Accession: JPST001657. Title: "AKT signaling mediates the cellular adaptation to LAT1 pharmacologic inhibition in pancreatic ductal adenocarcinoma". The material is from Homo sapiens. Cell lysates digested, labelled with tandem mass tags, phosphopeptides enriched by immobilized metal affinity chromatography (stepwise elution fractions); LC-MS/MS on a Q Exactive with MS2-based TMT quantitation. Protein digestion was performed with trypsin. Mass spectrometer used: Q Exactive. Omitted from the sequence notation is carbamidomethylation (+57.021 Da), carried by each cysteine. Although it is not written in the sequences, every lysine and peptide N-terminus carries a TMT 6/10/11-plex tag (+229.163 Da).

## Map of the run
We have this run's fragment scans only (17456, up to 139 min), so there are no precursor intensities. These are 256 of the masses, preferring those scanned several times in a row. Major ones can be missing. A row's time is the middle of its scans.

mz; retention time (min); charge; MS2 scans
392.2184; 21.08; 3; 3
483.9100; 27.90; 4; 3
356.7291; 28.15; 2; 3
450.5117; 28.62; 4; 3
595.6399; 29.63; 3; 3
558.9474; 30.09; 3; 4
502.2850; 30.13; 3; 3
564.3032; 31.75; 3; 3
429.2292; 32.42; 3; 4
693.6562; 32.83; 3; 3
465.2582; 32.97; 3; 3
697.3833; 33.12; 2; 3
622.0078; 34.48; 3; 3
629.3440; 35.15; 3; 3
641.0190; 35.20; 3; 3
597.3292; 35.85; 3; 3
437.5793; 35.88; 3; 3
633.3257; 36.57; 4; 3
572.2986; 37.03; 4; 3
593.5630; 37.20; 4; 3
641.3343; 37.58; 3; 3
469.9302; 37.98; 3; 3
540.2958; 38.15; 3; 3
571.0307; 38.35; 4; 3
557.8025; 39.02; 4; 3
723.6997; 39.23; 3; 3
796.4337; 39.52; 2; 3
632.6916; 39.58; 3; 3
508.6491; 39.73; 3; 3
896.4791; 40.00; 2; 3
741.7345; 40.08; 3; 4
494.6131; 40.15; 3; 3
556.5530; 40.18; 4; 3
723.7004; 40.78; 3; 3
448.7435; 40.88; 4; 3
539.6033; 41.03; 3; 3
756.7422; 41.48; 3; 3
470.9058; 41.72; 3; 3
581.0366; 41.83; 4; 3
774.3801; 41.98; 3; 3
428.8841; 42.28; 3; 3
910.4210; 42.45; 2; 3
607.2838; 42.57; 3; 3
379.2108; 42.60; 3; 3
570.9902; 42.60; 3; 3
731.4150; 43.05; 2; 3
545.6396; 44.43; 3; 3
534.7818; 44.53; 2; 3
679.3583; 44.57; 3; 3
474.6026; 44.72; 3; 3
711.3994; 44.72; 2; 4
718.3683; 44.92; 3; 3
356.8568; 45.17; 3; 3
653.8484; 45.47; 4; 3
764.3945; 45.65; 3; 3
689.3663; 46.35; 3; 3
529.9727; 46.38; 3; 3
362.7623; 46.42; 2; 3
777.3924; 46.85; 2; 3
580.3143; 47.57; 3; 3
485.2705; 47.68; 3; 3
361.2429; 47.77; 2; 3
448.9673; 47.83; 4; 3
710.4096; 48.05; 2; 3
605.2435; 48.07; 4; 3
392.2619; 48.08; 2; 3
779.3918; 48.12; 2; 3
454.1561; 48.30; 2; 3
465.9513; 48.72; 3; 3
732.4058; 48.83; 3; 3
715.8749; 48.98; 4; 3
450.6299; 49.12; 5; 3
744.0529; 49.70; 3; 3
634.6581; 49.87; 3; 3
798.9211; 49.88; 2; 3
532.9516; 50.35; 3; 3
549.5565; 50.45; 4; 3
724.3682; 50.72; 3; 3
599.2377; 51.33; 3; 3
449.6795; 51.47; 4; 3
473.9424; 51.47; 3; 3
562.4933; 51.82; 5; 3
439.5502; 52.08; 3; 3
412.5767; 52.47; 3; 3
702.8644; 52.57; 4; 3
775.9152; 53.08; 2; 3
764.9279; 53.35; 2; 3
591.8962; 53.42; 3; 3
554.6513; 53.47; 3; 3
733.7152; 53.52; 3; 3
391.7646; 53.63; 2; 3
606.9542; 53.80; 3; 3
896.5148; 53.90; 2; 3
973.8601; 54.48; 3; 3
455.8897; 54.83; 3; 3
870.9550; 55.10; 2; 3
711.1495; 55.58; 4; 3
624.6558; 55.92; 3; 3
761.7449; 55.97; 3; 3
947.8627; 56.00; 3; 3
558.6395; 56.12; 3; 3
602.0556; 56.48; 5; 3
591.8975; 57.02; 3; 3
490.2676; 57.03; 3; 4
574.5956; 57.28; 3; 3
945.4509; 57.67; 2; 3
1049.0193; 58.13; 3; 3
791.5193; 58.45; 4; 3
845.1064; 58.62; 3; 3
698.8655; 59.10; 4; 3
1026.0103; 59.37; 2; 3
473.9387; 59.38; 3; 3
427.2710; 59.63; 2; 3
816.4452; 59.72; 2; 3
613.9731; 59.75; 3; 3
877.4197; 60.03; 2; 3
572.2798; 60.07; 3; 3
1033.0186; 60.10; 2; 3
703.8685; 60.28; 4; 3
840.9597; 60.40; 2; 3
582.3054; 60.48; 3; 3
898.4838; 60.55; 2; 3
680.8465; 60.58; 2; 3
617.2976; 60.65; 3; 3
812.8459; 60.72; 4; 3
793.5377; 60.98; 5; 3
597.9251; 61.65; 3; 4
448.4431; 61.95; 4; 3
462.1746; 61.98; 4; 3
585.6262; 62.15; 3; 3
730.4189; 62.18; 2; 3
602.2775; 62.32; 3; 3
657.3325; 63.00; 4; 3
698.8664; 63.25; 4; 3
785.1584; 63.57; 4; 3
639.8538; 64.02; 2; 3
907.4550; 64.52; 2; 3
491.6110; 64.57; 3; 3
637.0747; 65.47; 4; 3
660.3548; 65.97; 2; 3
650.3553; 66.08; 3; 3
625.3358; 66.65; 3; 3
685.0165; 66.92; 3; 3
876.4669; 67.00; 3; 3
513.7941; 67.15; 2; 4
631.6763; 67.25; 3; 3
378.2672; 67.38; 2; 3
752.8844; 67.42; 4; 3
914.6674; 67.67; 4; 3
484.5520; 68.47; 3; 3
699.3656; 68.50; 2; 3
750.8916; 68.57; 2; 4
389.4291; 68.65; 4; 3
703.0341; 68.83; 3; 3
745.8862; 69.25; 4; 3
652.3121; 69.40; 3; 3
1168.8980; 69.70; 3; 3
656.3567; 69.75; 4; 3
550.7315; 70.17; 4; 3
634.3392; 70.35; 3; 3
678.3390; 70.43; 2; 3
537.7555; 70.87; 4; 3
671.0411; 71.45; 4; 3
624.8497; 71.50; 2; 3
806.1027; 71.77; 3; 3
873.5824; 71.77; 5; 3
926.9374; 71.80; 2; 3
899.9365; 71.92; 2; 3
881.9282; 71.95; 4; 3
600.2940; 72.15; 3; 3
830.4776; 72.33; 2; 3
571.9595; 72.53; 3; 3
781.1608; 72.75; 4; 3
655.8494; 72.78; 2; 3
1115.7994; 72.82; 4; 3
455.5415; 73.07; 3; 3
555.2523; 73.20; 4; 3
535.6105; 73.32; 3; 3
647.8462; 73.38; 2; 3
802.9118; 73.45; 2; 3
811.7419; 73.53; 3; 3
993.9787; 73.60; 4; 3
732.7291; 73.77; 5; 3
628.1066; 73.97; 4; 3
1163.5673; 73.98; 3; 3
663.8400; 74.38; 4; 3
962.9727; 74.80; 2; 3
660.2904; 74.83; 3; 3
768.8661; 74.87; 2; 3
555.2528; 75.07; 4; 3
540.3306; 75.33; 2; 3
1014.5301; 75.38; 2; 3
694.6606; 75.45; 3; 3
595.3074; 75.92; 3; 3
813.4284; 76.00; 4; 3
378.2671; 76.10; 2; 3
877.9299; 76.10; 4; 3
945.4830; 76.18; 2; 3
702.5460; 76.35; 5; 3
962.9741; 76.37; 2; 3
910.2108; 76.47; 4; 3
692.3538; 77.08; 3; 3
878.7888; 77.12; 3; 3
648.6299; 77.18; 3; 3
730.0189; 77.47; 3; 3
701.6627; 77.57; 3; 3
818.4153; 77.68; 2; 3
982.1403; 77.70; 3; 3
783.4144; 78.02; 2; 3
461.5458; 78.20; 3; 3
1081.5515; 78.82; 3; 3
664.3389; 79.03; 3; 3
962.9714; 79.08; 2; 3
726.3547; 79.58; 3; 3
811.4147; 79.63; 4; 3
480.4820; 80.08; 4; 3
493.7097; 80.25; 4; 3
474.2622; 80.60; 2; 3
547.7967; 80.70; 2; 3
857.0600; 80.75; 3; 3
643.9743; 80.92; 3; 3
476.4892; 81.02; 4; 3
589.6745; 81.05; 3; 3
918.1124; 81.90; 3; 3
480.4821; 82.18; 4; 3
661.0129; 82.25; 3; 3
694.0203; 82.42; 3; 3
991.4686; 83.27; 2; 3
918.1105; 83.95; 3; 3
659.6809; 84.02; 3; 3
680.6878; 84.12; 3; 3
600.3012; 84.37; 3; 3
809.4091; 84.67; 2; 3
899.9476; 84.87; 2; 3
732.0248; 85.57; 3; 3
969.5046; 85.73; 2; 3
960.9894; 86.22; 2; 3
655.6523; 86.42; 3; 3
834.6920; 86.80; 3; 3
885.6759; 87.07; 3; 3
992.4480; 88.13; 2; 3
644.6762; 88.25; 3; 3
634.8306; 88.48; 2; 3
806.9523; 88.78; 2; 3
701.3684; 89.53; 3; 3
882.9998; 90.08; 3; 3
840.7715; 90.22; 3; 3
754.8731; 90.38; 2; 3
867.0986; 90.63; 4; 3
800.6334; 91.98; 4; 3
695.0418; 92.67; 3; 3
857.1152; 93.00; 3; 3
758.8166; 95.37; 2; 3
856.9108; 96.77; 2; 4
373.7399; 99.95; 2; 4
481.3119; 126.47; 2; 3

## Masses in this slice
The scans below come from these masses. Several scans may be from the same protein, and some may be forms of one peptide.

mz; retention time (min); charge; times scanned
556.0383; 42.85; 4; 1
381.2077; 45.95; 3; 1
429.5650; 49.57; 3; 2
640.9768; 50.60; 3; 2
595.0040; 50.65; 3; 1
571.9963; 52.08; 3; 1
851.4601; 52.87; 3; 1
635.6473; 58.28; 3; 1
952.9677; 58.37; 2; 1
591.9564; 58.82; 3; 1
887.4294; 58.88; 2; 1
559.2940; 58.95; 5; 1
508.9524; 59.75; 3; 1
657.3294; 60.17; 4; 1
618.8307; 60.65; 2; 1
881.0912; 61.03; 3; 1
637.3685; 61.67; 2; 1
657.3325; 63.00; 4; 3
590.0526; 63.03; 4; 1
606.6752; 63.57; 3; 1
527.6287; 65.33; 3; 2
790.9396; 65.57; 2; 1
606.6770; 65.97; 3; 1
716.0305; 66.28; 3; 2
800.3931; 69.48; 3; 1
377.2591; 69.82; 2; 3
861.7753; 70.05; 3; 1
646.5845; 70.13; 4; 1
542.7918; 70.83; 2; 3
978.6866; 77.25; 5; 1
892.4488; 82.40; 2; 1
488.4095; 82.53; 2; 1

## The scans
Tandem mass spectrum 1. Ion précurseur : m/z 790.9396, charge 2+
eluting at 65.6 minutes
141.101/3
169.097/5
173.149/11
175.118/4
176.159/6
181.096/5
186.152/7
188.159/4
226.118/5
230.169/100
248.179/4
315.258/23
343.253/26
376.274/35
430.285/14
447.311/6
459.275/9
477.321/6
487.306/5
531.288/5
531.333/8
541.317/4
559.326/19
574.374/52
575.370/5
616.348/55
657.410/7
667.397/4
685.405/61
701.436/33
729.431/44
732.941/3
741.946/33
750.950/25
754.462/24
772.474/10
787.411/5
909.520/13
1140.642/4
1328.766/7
Matched peaks: 230.17 = whole tag; 315.26 = a1; 343.25 = b1; 376.27 = y1; 430.29 = b2; 477.32 = y2; 531.33 = a3; 541.32 = b3-H2O; 559.33 = b3; 574.37 = y3; 616.35 = b4; 657.41 = y4-H3PO4; 701.44 = a5; 729.43 = b5; 741.95 = prec-H3PO4++; 754.46 = y5-H3PO4; 909.52 = b7-H3PO4; 1140.64 = y9-H3PO4
Assignment: ISEGLPT(ph)PTK (confidence 0.99)
From: Retinoblastoma-associated protein (RB1, P06400)

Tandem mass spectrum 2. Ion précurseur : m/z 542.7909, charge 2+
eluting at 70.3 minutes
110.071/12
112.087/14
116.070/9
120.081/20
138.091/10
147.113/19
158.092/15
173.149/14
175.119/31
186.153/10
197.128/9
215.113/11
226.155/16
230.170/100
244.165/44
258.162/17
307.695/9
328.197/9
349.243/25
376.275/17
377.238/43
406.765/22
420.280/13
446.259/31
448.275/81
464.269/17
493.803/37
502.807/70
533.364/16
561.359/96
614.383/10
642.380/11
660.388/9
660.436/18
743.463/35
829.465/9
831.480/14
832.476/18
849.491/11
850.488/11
Matched peaks: 112.09 = R-NH3 immonium; 120.08 = F immonium; 158.09 = y1-NH3; 175.12 = y1; 215.11 = y2-NH3; 230.17 = whole tag; 328.20 = y3-NH3; 349.24 = a1; 377.24 = b1; 446.26 = b2-H3PO4; 493.80 = prec-H3PO4++; 642.38 = b4-H3PO4
Assignment: FS(ph)PVLGR (confidence 0.99)
From: Aladin (AAAS, Q9NRG9)

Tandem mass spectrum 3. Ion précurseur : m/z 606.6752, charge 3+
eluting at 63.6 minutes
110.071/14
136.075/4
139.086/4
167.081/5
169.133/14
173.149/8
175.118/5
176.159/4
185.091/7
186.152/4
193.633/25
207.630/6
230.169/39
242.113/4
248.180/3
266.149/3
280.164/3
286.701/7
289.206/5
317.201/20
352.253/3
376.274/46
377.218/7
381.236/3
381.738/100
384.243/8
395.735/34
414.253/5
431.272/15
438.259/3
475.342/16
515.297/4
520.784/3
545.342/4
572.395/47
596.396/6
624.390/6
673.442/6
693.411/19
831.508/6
Matched peaks: 230.17 = whole tag; 286.70 = y3++; 289.21 = a1; 317.20 = b1; 376.27 = y1; 414.25 = b2; 475.34 = y2; 572.40 = y3; 596.40 = a4; 624.39 = b4; 673.44 = y4; 693.41 = b5-H3PO4; 831.51 = y6
Assignment: SPPLS(ph)PVGTTPVK (confidence 0.99)
From: Ashwin (C2orf49, Q9BVC5)

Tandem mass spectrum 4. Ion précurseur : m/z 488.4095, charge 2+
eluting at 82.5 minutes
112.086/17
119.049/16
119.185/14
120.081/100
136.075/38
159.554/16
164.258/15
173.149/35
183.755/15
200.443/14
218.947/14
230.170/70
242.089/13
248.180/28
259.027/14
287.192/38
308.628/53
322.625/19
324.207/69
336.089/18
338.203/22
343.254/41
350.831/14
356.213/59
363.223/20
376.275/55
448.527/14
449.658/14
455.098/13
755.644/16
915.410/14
Matched peaks: none made
Assignment: unidentified

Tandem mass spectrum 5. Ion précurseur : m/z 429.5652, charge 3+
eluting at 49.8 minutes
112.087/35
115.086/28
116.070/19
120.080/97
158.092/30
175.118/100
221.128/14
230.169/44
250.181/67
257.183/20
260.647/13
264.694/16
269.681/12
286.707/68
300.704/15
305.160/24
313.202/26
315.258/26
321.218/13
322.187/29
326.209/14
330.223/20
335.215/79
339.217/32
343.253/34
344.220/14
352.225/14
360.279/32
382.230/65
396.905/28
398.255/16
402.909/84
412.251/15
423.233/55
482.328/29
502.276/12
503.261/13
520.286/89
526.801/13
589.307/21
Matched peaks: 112.09 = R-NH3 immonium; 120.08 = F immonium; 158.09 = y1-NH3; 175.12 = y1; 230.17 = whole tag; 250.18 = b2++; 260.65 = y4++; 300.70 = b3++; 305.16 = y2-NH3; 315.26 = a1; 322.19 = y2; 335.22 = b4-H3PO4++; 343.25 = b1; 396.91 = prec-H3PO4+++; 423.23 = y3; 482.33 = b2-NH3; 502.28 = y4-H2O; 503.26 = y4-NH3; 520.29 = y4; 589.31 = y5-H3PO4
Assignment: IRTS(ph)PTFR (confidence 0.98)
From: Large ribosomal subunit protein uL23 (RPL23A, P62750)

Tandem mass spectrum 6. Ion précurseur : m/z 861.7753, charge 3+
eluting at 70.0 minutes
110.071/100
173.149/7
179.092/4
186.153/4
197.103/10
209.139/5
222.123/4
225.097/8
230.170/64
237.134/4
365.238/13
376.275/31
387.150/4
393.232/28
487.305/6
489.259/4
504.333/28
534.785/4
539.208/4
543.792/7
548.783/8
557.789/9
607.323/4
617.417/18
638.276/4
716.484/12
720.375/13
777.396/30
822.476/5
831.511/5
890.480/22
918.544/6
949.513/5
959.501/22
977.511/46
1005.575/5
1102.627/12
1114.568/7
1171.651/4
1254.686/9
Matched peaks: 110.07 = H immonium; 197.10 = internal-SH-CO; 209.14 = internal-HV-CO; 225.10 = internal-SH; 230.17 = whole tag; 237.13 = internal-HV; 365.24 = a1; 376.28 = y1; 387.15 = internal-PSSD; 393.23 = b1; 487.31 = y2-NH3; 504.33 = y2; 548.78 = b8-H2O++; 557.79 = b8++; 607.32 = b9++; 617.42 = y3; 716.48 = y4; 720.38 = b4; 777.40 = b5; 831.51 = y5; 890.48 = b6; 918.54 = y6; 949.51 = a7; 959.50 = b7-H2O; 977.51 = b7; 1005.58 = y7; 1102.63 = y8; 1114.57 = b8; 1171.65 = y9-H3PO4
Assignment: YPTEGISHVTS(ph)PSSDVIQK (confidence 0.85) or YPTEGISHVT(ph)SPSSDVIQK (confidence 0.10)
From: Centrosomal protein of 85 kDa (CEP85, Q6P2H3)

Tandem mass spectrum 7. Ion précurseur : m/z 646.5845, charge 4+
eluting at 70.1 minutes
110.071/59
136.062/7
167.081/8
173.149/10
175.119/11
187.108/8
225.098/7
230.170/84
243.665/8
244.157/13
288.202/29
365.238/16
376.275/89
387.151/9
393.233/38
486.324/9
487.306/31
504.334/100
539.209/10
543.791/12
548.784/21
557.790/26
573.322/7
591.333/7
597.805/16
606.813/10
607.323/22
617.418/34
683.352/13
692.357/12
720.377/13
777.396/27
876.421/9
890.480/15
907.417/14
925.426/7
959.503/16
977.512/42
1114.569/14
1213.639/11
The same neutral mass as scan 6, at another charge and at about the same time. Shared peaks include that scan's b6, b7, b8, b8++, b9++, y1, y2 and y3.
Matched peaks: 110.07 = H immonium; 225.10 = internal-SH; 230.17 = whole tag; 244.16 = y2-NH3++; 365.24 = a1; 376.28 = y1; 387.15 = internal-PSSD; 393.23 = b1; 486.32 = y2-H2O; 487.31 = y2-NH3; 504.33 = y2; 548.78 = b8-H2O++; 557.79 = b8++; 573.32 = b3-H2O; 591.33 = b3; 607.32 = b9++; 617.42 = y3; 692.36 = b11-H3PO4++; 720.38 = b4; 777.40 = b5; 890.48 = b6; 959.50 = b7-H2O; 977.51 = b7; 1114.57 = b8; 1213.64 = b9
Assignment: YPTEGISHVTS(ph)PSSDVIQK (confidence 0.85) or YPTEGISHVT(ph)SPSSDVIQK (confidence 0.10)
From: Centrosomal protein of 85 kDa (CEP85, Q6P2H3)

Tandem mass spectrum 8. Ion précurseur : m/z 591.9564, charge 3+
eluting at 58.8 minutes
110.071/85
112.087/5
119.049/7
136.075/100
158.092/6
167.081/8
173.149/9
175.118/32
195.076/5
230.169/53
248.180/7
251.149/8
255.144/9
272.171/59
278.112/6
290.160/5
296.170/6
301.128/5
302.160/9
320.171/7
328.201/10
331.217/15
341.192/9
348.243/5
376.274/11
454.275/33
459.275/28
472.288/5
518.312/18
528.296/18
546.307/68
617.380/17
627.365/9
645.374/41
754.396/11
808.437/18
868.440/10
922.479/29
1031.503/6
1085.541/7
Matched peaks: 110.07 = H immonium; 112.09 = R-NH3 immonium; 136.08 = Y immonium; 158.09 = y1-NH3; 175.12 = y1; 230.17 = whole tag; 251.15 = internal-HL; 255.14 = y2-NH3; 272.17 = y2; 278.11 = internal-YN; 296.17 = y5-H3PO4++; 301.13 = internal-YH; 331.22 = b1; 341.19 = y3-H3PO4; 454.28 = y4-H3PO4; 459.28 = b2; 518.31 = a3; 528.30 = b3-H2O; 546.31 = b3; 617.38 = a4; 627.37 = b4-H2O; 645.37 = b4; 754.40 = y6-H3PO4; 808.44 = b5; 868.44 = y7-H3PO4; 922.48 = b6; 1031.50 = y8-H3PO4; 1085.54 = b7
Assignment: TQSVYNYHLS(ph)PR (confidence 0.99)
From: ETS domain-containing transcription factor ERF (ERF, P50548)

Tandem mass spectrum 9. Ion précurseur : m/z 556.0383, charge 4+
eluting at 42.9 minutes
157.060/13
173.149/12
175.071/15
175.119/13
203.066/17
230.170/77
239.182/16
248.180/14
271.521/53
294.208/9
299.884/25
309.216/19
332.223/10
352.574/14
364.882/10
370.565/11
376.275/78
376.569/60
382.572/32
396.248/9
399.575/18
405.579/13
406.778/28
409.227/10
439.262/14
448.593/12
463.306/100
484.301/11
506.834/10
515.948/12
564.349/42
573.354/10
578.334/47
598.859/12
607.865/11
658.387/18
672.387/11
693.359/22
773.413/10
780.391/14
Matched peaks: 175.07 = internal-SD-CO; 203.07 = internal-SD; 230.17 = whole tag; 376.28 = y1; 406.78 = b3-H3PO4++; 409.23 = b6+++; 463.31 = y2; 506.83 = b5-H3PO4++; 564.35 = b6-H3PO4++; 578.33 = y3; 607.87 = b7-H3PO4++; 672.39 = b8-H3PO4++; 693.36 = y4; 773.41 = b10-H3PO4++; 780.39 = y5
Assignment: RKS(ph)LSDSESDDSK (confidence 0.80) or RKSLS(ph)DSESDDSK (confidence 0.15)
From: Chromobox protein homolog 3 (CBX3, Q13185)

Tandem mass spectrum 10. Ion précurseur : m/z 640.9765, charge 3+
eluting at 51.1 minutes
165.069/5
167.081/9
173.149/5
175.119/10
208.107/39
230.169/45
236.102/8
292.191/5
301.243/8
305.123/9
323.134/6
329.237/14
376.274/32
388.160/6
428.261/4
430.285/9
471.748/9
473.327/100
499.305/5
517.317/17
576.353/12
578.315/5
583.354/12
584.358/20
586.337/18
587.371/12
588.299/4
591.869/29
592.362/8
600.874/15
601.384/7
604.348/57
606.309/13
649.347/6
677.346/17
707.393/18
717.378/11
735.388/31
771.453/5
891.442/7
Matched peaks: 230.17 = whole tag; 301.24 = a1; 329.24 = b1; 376.27 = y1; 430.29 = b2; 473.33 = y2; 499.31 = b3-H2O; 517.32 = b3; 576.35 = a4; 584.36 = y3-NH3; 586.34 = b4-H2O; 601.38 = y3; 604.35 = b4; 707.39 = a5; 717.38 = b5-H2O; 735.39 = b5; 771.45 = y5-CH4SO; 891.44 = b7-H3PO4
Assignment: VTSSMSS(ph)PSM(ox)QPK (confidence 0.80) or VTSSMS(ph)SPSM(ox)QPK (confidence 0.10) or VTSSMSSPS(ph)M(ox)QPK (confidence 0.10)
From: Liprin-alpha-1 (PPFIA1, Q13136)

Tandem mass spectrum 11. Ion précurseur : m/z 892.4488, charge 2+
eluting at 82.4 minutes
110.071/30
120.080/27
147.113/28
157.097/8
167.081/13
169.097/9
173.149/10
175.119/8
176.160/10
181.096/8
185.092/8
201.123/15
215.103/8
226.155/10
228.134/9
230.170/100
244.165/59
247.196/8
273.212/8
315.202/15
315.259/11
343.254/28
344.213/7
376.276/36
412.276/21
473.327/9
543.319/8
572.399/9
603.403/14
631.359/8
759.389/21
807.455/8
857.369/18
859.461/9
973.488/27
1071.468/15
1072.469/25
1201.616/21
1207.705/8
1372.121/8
Matched peaks: none made
Assignment: none found

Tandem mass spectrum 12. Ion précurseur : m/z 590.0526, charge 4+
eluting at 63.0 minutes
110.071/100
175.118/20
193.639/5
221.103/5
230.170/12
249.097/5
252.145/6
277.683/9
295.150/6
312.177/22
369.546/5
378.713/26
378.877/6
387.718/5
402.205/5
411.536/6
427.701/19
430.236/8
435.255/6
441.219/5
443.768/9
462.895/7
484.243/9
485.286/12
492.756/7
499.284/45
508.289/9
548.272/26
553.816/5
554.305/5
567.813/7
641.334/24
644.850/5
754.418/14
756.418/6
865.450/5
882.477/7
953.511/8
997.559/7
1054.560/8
Matched peaks: 110.07 = H immonium; 175.12 = y1; 193.64 = b1++; 230.17 = whole tag; 252.15 = y6+++; 277.68 = b3-H3PO4++; 295.15 = y2-NH3; 312.18 = y2; 378.71 = b5-H3PO4++; 411.54 = b8+++; 427.70 = b5++; 435.26 = b6-H3PO4++; 441.22 = y3; 484.24 = b6++; 499.28 = b7-H3PO4++; 548.27 = b7++; 554.31 = y4; 567.81 = b8-H3PO4++; 641.33 = y5; 754.42 = y6; 756.42 = b5-H3PO4; 865.45 = y7-NH3; 882.48 = y7; 953.51 = y8; 997.56 = b7-H3PO4; 1054.56 = y9
Assignment: RVS(ph)SDLQHATAQLSLEHR (confidence 0.90) or RVSS(ph)DLQHATAQLSLEHR (confidence 0.10)
From: ETS domain-containing transcription factor ERF (ERF, P50548)

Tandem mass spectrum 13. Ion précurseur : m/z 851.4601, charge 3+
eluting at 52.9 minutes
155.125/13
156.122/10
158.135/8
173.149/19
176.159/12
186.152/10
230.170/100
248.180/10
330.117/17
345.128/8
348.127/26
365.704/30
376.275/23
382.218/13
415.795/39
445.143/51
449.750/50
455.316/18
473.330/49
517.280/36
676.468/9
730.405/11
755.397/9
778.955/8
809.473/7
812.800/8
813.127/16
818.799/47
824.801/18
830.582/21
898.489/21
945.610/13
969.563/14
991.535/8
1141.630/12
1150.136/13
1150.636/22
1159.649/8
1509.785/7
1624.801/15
Matched peaks: 230.17 = whole tag; 365.70 = b5++; 376.28 = y1; 415.80 = y3++; 449.75 = b7-H3PO4++; 455.32 = y2-H2O; 473.33 = y2; 517.28 = b3; 730.41 = b5; 755.40 = b14-H3PO4++; 778.96 = y11++; 818.80 = prec-H3PO4+++; 830.58 = y3; 898.49 = b7-H3PO4; 945.61 = y4; 969.56 = y15-H3PO4++; 991.54 = b16-H3PO4++; 1509.79 = b14-H3PO4; 1624.80 = b15-H3PO4
Assignment: TADGRVS(ph)PAGGTLDDKPK (confidence 0.90)
From: HMG box transcription factor BBX (BBX, Q8WY36)

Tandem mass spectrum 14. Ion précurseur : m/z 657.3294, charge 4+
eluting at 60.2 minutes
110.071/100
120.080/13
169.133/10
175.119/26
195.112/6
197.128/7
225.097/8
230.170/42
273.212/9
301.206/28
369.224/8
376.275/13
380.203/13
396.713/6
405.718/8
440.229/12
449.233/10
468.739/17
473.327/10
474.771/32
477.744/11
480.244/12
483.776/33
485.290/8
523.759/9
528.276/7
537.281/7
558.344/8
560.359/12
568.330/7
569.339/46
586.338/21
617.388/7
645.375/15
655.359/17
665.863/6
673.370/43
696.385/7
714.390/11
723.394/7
Matched peaks: 110.07 = H immonium; 120.08 = F immonium; 169.13 = internal-PV-CO; 175.12 = y1; 195.11 = internal-PP; 197.13 = internal-PV; 225.10 = internal-SH; 230.17 = whole tag; 273.21 = a1; 301.21 = b1; 396.71 = b6-H2O++; 405.72 = b6++; 440.23 = b7-H2O++; 449.23 = b7++; 468.74 = b8-H2O++; 474.77 = y9-H3PO4++; 477.74 = b8++; 480.24 = internal-PPVAN(deam); 485.29 = b3; 523.76 = y9++; 558.34 = a4; 568.33 = b4-H2O; 569.34 = y5; 586.34 = b4; 645.38 = a5; 655.36 = b5-H2O; 665.86 = y13-H3PO4++; 673.37 = b5; 714.39 = y14-H3PO4++
Assignment: APSTSHSGFPPVAN(deam)GPRS(ph)PPSLR (confidence 0.90)
From: Microtubule-associated protein 1S (MAP1S, Q66K74)

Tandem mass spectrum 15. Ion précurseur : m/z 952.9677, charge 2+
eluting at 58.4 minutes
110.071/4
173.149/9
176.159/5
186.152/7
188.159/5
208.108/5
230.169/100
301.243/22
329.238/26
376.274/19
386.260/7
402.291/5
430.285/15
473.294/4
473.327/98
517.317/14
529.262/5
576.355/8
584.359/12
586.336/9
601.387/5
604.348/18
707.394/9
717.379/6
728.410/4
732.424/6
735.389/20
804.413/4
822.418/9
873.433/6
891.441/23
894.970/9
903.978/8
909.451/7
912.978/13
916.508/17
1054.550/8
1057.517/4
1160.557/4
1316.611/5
Matched peaks: 230.17 = whole tag; 301.24 = a1; 329.24 = b1; 376.27 = y1; 402.29 = a2; 430.29 = b2; 473.33 = y2; 517.32 = b3; 576.36 = a4; 584.36 = y3-NH3; 586.34 = b4-H2O; 601.39 = y3; 604.35 = b4; 707.39 = a5; 717.38 = b5-H2O; 732.42 = y4; 735.39 = b5; 804.41 = b6-H2O; 822.42 = b6; 891.44 = b7-H3PO4; 903.98 = prec-H3PO4++; 916.51 = y6
Assignment: VTSSMSS(ph)PSMQPK (confidence 0.95)
From: Liprin-alpha-1 (PPFIA1, Q13136)

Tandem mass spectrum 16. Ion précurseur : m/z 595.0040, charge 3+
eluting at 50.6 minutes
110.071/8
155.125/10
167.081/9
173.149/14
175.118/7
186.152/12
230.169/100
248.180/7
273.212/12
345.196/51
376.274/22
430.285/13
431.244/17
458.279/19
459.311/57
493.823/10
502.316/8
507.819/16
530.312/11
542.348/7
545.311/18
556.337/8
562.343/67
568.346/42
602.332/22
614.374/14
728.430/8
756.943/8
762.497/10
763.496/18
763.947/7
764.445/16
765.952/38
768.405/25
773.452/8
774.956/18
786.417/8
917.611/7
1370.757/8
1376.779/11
Matched peaks: 230.17 = whole tag; 345.20 = b1; 376.27 = y1; 430.29 = a2; 458.28 = b2; 459.31 = y4++; 493.82 = y5-H3PO4++; 542.35 = y6-H3PO4++; 545.31 = b3; 562.34 = prec-H3PO4+++; 602.33 = b4; 614.37 = y8-H3PO4++; 768.41 = b6-H3PO4; 917.61 = y4
Assignment: DISGPS(ph)PSKK (confidence 0.99)
From: Methylthioribulose-1-phosphate dehydratase (APIP, Q96GX9)

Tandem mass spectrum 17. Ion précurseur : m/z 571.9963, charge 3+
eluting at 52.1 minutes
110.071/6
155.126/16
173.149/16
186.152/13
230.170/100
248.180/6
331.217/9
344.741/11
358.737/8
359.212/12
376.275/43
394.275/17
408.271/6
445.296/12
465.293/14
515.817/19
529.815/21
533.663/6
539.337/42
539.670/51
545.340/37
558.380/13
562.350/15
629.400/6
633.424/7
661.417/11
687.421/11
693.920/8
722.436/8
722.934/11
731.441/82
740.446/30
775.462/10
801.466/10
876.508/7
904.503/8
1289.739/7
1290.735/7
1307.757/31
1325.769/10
Matched peaks: 230.17 = whole tag; 331.22 = a1; 358.74 = b2++; 359.21 = b1; 376.28 = y1; 408.27 = b3++; 445.30 = y2-H3PO4; 465.29 = b4++; 529.82 = b5++; 539.34 = prec-H3PO4+++; 539.67 = prec-H3PO4+++ iso1; 558.38 = y3-H3PO4; 629.40 = y7-H3PO4++; 687.42 = y4-H3PO4; 801.47 = y5-H3PO4
Assignment: EKVNELS(ph)K (confidence 0.99)
From: Alpha-S1-casein (CSN1S1, P02662, Bos taurus), a common contaminant

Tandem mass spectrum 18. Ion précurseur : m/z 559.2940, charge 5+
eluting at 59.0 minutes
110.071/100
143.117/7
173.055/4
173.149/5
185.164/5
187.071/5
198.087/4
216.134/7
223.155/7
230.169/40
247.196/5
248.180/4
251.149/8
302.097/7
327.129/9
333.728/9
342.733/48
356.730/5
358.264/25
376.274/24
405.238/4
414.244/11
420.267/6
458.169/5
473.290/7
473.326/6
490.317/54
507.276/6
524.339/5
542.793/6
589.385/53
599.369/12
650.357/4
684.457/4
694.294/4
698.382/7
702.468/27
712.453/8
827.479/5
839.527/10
Matched peaks: none made
Assignment: unassigned

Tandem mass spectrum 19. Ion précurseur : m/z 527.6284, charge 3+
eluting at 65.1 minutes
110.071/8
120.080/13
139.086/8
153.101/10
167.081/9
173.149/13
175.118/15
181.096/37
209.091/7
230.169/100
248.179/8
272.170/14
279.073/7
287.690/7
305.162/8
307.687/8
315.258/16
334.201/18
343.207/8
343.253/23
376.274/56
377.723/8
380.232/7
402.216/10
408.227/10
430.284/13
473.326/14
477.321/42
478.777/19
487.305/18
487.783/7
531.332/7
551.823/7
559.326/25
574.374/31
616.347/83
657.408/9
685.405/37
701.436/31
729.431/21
Same neutral mass as scan 1, in a different charge state. Shared peaks include that scan's b1, b2, b3, b4, b5, y1, y2 and y3.
Matched peaks: 230.17 = whole tag; 279.07 = internal-PT(ph); 287.69 = y3++; 315.26 = a1; 343.25 = b1; 376.27 = y1; 430.28 = b2; 477.32 = y2; 531.33 = a3; 559.33 = b3; 574.37 = y3; 616.35 = b4; 657.41 = y4-H3PO4; 701.44 = a5; 729.43 = b5
Assignment: ISEGLPT(ph)PTK (confidence 0.99)
From: Retinoblastoma-associated protein (RB1, P06400)

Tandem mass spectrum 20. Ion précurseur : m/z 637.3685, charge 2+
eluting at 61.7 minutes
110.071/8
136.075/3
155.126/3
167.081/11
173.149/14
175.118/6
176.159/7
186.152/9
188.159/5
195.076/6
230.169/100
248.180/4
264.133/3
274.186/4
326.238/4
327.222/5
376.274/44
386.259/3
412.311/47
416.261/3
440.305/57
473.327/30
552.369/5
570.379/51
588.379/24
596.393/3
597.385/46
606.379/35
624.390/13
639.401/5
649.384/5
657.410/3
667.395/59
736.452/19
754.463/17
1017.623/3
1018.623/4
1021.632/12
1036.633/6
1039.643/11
Matched peaks: none made
Assignment: unidentified

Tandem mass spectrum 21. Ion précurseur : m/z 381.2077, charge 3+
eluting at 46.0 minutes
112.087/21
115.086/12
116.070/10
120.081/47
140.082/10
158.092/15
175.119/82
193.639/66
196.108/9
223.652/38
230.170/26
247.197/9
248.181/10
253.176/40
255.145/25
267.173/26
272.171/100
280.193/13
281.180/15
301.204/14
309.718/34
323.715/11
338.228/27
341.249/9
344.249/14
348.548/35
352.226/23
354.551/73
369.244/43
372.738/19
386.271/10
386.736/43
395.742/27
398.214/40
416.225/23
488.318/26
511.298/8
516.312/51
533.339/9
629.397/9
Matched peaks: 112.09 = R-NH3 immonium; 120.08 = F immonium; 158.09 = y1-NH3; 175.12 = y1; 193.64 = b1++; 230.17 = whole tag; 255.15 = y2-NH3; 267.17 = b2++; 272.17 = y2; 323.72 = b3++; 348.55 = prec-H3PO4+++; 352.23 = b4++; 386.27 = b1; 386.74 = b5-H3PO4++; 398.21 = y4-H3PO4; 511.30 = y5-H3PO4; 516.31 = b2-NH3; 533.34 = b2; 629.40 = b3-NH3
Assignment: RFIGS(ph)PR (confidence 0.99)
From: Ribosomal protein S6 kinase beta-1 (RPS6KB1, P23443)

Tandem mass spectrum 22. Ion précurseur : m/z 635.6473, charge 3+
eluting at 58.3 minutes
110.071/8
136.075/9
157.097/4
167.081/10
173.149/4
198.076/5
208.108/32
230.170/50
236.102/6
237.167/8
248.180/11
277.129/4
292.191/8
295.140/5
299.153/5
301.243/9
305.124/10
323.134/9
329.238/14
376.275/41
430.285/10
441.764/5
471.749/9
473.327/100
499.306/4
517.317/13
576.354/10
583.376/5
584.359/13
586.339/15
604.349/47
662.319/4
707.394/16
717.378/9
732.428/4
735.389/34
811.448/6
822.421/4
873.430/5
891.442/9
The same neutral mass as scan 15, at another charge and at about the same time. The peaks in common include that scan's b2, b3, b4, b5, b6, y1, y2 and y4.
Matched peaks: 230.17 = whole tag; 237.17 = y2++; 301.24 = a1; 329.24 = b1; 376.28 = y1; 430.29 = b2; 473.33 = y2; 499.31 = b3-H2O; 517.32 = b3; 576.35 = a4; 583.38 = y3-H2O; 584.36 = y3-NH3; 586.34 = b4-H2O; 604.35 = b4; 707.39 = a5; 717.38 = b5-H2O; 732.43 = y4; 735.39 = b5; 822.42 = b6; 891.44 = b7-H3PO4
Assignment: VTSSMSS(ph)PSMQPK (confidence 0.85) or VTSSMSSPS(ph)MQPK (confidence 0.10)
From: Liprin-alpha-1 (PPFIA1, Q13136)

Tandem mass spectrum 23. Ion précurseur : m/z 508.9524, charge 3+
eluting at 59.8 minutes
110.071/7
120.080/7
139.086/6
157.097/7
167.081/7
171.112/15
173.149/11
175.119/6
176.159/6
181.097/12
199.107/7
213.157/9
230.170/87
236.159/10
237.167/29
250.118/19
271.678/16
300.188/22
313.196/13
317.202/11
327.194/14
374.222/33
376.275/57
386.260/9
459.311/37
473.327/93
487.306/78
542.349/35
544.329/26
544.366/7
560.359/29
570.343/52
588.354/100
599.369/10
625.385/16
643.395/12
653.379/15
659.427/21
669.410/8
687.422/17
Matched peaks: 171.11 = internal-GL; 181.10 = internal-PT-H2O; 199.11 = internal-PT; 230.17 = whole tag; 237.17 = y2++; 271.68 = y3-H3PO4++; 317.20 = b1; 374.22 = b2; 376.28 = y1; 459.31 = a3; 473.33 = y2; 487.31 = b3; 542.35 = y3-H3PO4; 560.36 = a4; 570.34 = b4-H2O; 588.35 = b4; 643.40 = y4-H3PO4; 659.43 = a5; 669.41 = b5-H2O; 687.42 = b5
Assignment: SGLTVPTS(ph)PK (confidence 0.85) or SGLTVPT(ph)SPK (confidence 0.10)
From: Programmed cell death protein 4 (PDCD4, Q53EL6)

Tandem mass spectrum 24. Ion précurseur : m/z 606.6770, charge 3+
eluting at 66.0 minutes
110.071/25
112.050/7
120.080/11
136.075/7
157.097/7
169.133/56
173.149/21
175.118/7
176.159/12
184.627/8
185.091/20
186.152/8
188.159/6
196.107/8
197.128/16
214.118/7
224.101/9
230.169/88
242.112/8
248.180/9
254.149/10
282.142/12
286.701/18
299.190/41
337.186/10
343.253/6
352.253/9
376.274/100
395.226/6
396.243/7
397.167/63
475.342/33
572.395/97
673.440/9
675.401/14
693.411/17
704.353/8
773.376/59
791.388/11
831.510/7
The same precursor as scan 3, but 2 min later. A modification may sit on another residue here, which would move the fragments between the two sites. The peaks in common include scan 3's y1, y2, y3, y3++, y4 and y6.
Matched peaks: 157.10 = internal-VG; 169.13 = internal-PV-CO; 185.09 = internal-SP; 197.13 = internal-PV; 230.17 = whole tag; 254.15 = internal-PVG; 286.70 = y3++; 376.27 = y1; 395.23 = internal-PPLS; 396.24 = b2-H3PO4; 397.17 = b1; 475.34 = y2; 572.40 = y3; 673.44 = y4; 693.41 = b5-H3PO4; 704.35 = b4; 773.38 = b5-H2O; 791.39 = b5; 831.51 = y6
Assignment: S(ph)PPLSPVGTTPVK (confidence 0.99)
From: Ashwin (C2orf49, Q9BVC5)

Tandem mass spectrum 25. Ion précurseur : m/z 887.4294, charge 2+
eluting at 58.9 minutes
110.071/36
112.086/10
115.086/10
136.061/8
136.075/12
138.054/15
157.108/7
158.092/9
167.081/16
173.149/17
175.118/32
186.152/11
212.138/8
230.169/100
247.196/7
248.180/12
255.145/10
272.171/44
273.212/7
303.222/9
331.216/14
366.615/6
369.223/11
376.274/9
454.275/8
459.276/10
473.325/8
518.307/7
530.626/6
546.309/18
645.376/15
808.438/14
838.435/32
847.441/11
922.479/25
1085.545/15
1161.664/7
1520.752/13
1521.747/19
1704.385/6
The same neutral mass as scan 8, in a different charge state and at about the same time. The peaks in common include that scan's b2, b3, b4, b5, b6, b7, y1 and y2.
Matched peaks: 110.07 = H immonium; 112.09 = R-NH3 immonium; 136.08 = Y immonium; 157.11 = y1-H2O; 158.09 = y1-NH3; 175.12 = y1; 230.17 = whole tag; 255.15 = y2-NH3; 272.17 = y2; 303.22 = a1; 331.22 = b1; 454.28 = y4-H3PO4; 459.28 = b2; 518.31 = a3; 546.31 = b3; 645.38 = b4; 808.44 = b5; 838.44 = prec-H3PO4++; 922.48 = b6; 1085.55 = b7
Assignment: TQSVYNYHLS(ph)PR (confidence 0.99)
From: ETS domain-containing transcription factor ERF (ERF, P50548)

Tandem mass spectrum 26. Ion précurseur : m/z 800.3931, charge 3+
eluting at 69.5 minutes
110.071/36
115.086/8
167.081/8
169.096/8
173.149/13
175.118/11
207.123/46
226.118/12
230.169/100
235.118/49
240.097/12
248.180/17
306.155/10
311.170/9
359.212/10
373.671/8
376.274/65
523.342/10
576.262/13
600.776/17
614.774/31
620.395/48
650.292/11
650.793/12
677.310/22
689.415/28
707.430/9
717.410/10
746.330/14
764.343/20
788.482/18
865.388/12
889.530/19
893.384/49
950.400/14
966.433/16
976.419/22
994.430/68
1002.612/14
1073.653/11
Matched peaks: 110.07 = H immonium; 207.12 = internal-PH-CO; 230.17 = whole tag; 235.12 = internal-PH; 306.16 = internal-PHA; 359.21 = b1; 376.27 = y1; 523.34 = y2; 576.26 = b3; 614.77 = b9++; 620.40 = y3; 650.29 = b10++; 650.79 = b10++ iso1; 677.31 = b4; 689.42 = y4-H3PO4; 746.33 = b5-H2O; 764.34 = b5; 788.48 = y5-H3PO4; 865.39 = a6; 889.53 = y6-H3PO4; 893.38 = b6; 966.43 = a7; 976.42 = b7-H2O; 994.43 = b7; 1002.61 = y7-H3PO4; 1073.65 = y8-H3PO4
Assignment: EGCTSETPHALTVS(ph)PFK (confidence 0.95)
From: Kinesin-like protein KIF13A (KIF13A, Q9H1H9)

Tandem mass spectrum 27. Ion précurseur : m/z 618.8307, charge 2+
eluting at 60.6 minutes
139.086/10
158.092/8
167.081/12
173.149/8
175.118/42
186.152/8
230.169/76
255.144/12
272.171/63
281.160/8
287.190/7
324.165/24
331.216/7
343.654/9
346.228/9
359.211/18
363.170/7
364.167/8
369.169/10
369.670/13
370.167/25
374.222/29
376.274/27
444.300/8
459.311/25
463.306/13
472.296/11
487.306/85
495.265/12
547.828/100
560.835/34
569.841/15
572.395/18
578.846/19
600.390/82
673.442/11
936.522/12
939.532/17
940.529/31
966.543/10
Matched peaks: 158.09 = y1-NH3; 175.12 = y1; 230.17 = whole tag; 255.14 = y2-NH3; 272.17 = y2; 287.19 = b1; 346.23 = a2; 374.22 = b2; 459.31 = a3; 487.31 = b3; 569.84 = prec-H3PO4++; 572.40 = a4; 600.39 = b4
Assignment: GSLLPTS(ph)PR (confidence 0.90) or GSLLPT(ph)SPR (confidence 0.10)
From: Isoform 2 of Bromodomain-containing protein 8 (BRD8, Q9H0E9-2) (or a close relative)

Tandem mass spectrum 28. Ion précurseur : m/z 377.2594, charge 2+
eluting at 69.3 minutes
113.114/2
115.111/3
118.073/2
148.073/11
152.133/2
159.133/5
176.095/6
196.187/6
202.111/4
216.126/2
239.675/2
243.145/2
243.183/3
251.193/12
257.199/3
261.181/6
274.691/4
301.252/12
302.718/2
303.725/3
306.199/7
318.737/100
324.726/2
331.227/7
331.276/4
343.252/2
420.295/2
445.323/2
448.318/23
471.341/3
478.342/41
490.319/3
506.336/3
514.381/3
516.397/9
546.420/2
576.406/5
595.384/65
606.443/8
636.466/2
Matched peaks: none made
Assignment: unknown

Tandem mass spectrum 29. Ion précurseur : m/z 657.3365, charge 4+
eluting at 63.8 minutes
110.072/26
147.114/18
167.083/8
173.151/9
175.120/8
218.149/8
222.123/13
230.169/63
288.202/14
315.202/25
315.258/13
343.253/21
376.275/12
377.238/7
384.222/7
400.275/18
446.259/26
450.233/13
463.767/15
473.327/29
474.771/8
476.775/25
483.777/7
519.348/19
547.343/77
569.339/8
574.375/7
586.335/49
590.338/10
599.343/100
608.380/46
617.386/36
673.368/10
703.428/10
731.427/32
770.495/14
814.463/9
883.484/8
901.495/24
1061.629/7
Matched peaks: 110.07 = H immonium; 175.12 = y1; 230.17 = whole tag; 288.20 = y2; 446.26 = y8-H3PO4++; 474.77 = y9-H3PO4++; 569.34 = y5; 586.34 = b4; 673.37 = b5
Assignment: APSTSHSGFPPVANGPRS(ph)PPSLR as its M+1 isotope (confidence 0.40) or APSTSHS(ph)GFPPVANGPRSPPSLR as its M+1 isotope (confidence 0.15)
From: Microtubule-associated protein 1S (MAP1S, Q66K74), if the peptide is right

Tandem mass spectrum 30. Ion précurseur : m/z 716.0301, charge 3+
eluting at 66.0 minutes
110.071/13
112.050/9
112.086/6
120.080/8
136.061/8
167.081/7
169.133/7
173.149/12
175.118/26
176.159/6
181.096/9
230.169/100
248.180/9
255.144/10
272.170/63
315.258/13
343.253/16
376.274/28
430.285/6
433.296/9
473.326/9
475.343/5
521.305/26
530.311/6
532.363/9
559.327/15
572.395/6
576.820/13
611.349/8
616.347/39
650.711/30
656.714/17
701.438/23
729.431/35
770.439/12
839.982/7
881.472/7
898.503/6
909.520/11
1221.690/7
Compared with scan 1, the neutral mass is about 565.20 Da heavier. Shared peaks include that scan's b1, b2, b3, b4 and b5.
Matched peaks: 112.09 = R-NH3 immonium; 175.12 = y1; 230.17 = whole tag; 255.14 = y2-NH3; 272.17 = y2; 315.26 = a1; 343.25 = b1; 430.29 = b2; 521.31 = y7-H3PO4++; 559.33 = b3; 616.35 = b4; 701.44 = a5; 729.43 = b5; 909.52 = b7-H3PO4
Assignment: ISEGLPT(ph)PTKMT(ph)PR (confidence 0.80) or ISEGLPT(ph)PT(ph)KMTPR (confidence 0.15)
From: Retinoblastoma-associated protein (RB1, P06400)

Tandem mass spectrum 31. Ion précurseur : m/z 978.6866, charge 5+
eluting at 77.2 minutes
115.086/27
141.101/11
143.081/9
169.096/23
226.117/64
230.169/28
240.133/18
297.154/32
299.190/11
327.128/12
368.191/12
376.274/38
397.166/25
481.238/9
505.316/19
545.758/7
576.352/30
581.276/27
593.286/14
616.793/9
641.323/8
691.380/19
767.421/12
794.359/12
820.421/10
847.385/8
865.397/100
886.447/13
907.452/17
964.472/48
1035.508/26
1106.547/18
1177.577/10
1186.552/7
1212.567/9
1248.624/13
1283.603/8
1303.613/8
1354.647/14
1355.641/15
Matched peaks: 230.17 = whole tag; 368.19 = b4-H3PO4++; 376.27 = y1; 397.17 = b1; 505.32 = y2; 820.42 = y6; 907.45 = y7; 1035.51 = y8
Assignment: S(ph)RT(ph)VAATNMNEESSRSHAVFNIIITQTLYDLQSGNSGEK as its M+2 isotope (confidence 0.15) or S(ph)RTVAATNMNEESSRS(ph)HAVFNIIITQTLYDLQSGNSGEK as its M+2 isotope (confidence 0.05) or S(ph)RTVAATNMNEESS(ph)RSHAVFNIIITQTLYDLQSGNSGEK as its M+2 isotope (confidence 0.05) or S(ph)RTVAATNMNEES(ph)SRSHAVFNIIITQTLYDLQSGNSGEK as its M+2 isotope (confidence 0.05)
From: Kinesin-like protein KIF13A (KIF13A, Q9H1H9), if the peptide is right

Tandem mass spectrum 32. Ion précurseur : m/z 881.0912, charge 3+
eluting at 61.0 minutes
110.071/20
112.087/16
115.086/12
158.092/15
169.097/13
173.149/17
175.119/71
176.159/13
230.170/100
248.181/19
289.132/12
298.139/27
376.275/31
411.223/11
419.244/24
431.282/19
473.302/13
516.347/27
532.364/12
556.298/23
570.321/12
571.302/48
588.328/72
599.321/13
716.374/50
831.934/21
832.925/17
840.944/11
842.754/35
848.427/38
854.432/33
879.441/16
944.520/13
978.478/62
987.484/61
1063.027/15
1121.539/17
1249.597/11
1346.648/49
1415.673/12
Matched peaks: 112.09 = R-NH3 immonium; 158.09 = y1-NH3; 169.10 = internal-PA; 175.12 = y1; 230.17 = whole tag; 289.13 = y2-NH3; 298.14 = internal-PAE; 411.22 = internal-PAEL; 419.24 = y3; 473.30 = b2; 556.30 = b8-NH3++; 570.32 = b3-H2O; 571.30 = b3-NH3; 588.33 = b3; 599.32 = b9-H3PO4++; 716.37 = y6; 832.93 = b13-H3PO4++; 848.43 = prec-H3PO4+++; 879.44 = y7; 978.48 = y17-H3PO4++; 1063.03 = b17-H3PO4++; 1121.54 = y9; 1249.60 = y10; 1346.65 = y11; 1415.67 = y12-H3PO4
Assignment: SRDPGMVRS(ph)PQNQYPAELMR (confidence 0.99)
From: DNA replication licensing factor MCM7 (MCM7, P33993)

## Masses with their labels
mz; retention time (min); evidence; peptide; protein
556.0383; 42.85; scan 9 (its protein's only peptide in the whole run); RKS(ph)LSDSESDDSK (site uncertain); CBX3 (rests on one peptide)
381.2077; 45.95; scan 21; RFIGS(ph)PR; RPS6KB1
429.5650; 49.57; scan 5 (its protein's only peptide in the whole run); IRTS(ph)PTFR; RPL23A (rests on one peptide)
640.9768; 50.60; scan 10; VTSSMSS(ph)PSM(ox)QPK (site uncertain); PPFIA1
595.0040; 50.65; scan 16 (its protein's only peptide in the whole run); DISGPS(ph)PSKK; APIP (rests on one peptide)
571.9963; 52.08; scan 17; EKVNELS(ph)K; CSN1S1 of Bos taurus, a contaminant
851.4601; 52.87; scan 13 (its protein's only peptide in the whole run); TADGRVS(ph)PAGGTLDDKPK; BBX (rests on one peptide)
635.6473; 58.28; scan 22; VTSSMSS(ph)PSMQPK (site uncertain); PPFIA1
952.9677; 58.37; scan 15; VTSSMSS(ph)PSMQPK; PPFIA1
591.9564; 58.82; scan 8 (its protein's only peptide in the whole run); TQSVYNYHLS(ph)PR; ERF (rests on one peptide)
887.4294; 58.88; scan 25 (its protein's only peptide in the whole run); TQSVYNYHLS(ph)PR; ERF (rests on one peptide)
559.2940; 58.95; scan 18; unknown; -
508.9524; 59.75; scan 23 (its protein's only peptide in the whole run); SGLTVPTS(ph)PK (site uncertain); PDCD4 (rests on one peptide)
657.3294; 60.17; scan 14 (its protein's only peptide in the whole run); APSTSHSGFPPVAN(deam)GPRS(ph)PPSLR; MAP1S (rests on one peptide)
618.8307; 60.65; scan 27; GSLLPTS(ph)PR (site uncertain); BRD8 (or a close relative)
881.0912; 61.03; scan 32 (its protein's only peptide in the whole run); SRDPGMVRS(ph)PQNQYPAELMR; MCM7 (rests on one peptide)
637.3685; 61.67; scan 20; unknown; -
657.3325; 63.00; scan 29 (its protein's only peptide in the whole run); APSTSHSGFPPVANGPRS(ph)PPSLR as its M+1 isotope (only a guess); MAP1S, if the peptide is right (rests on one peptide)
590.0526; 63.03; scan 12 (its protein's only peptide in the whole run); RVS(ph)SDLQHATAQLSLEHR (site uncertain); ERF (rests on one peptide)
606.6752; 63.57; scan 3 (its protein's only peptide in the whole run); SPPLS(ph)PVGTTPVK; C2orf49 (rests on one peptide)
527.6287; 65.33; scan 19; ISEGLPT(ph)PTK; RB1
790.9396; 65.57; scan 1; ISEGLPT(ph)PTK; RB1
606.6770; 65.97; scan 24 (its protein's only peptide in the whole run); S(ph)PPLSPVGTTPVK; C2orf49 (rests on one peptide)
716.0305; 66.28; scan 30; ISEGLPT(ph)PTKMT(ph)PR (site uncertain); RB1
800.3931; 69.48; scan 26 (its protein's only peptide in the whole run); EGCTSETPHALTVS(ph)PFK; KIF13A (rests on one peptide)
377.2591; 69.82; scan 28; unknown; -
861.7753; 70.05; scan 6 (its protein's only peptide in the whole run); YPTEGISHVTS(ph)PSSDVIQK (site uncertain); CEP85 (rests on one peptide)
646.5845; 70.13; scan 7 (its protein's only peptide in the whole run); YPTEGISHVTS(ph)PSSDVIQK (site uncertain); CEP85 (rests on one peptide)
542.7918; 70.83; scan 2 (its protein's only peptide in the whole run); FS(ph)PVLGR; AAAS (rests on one peptide)
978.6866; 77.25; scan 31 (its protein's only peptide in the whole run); S(ph)RT(ph)VAATNMNEESSRSHAVFNIIITQTLYDLQSGNSGEK as its M+2 isotope (only a guess); KIF13A, if the peptide is right (rests on one peptide)
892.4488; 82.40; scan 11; unknown; -
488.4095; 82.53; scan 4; unknown; -

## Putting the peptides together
- Scans 1, 19 and 30: 2 peptides of Retinoblastoma-associated protein (RB1, P06400). These scans cover residues 815-828 of its 928 residues.
- Scans 8, 12 and 25: 2 peptides of ETS domain-containing transcription factor ERF (ERF, P50548). These scans cover residues 318-329 and 529-546 of its 548 residues.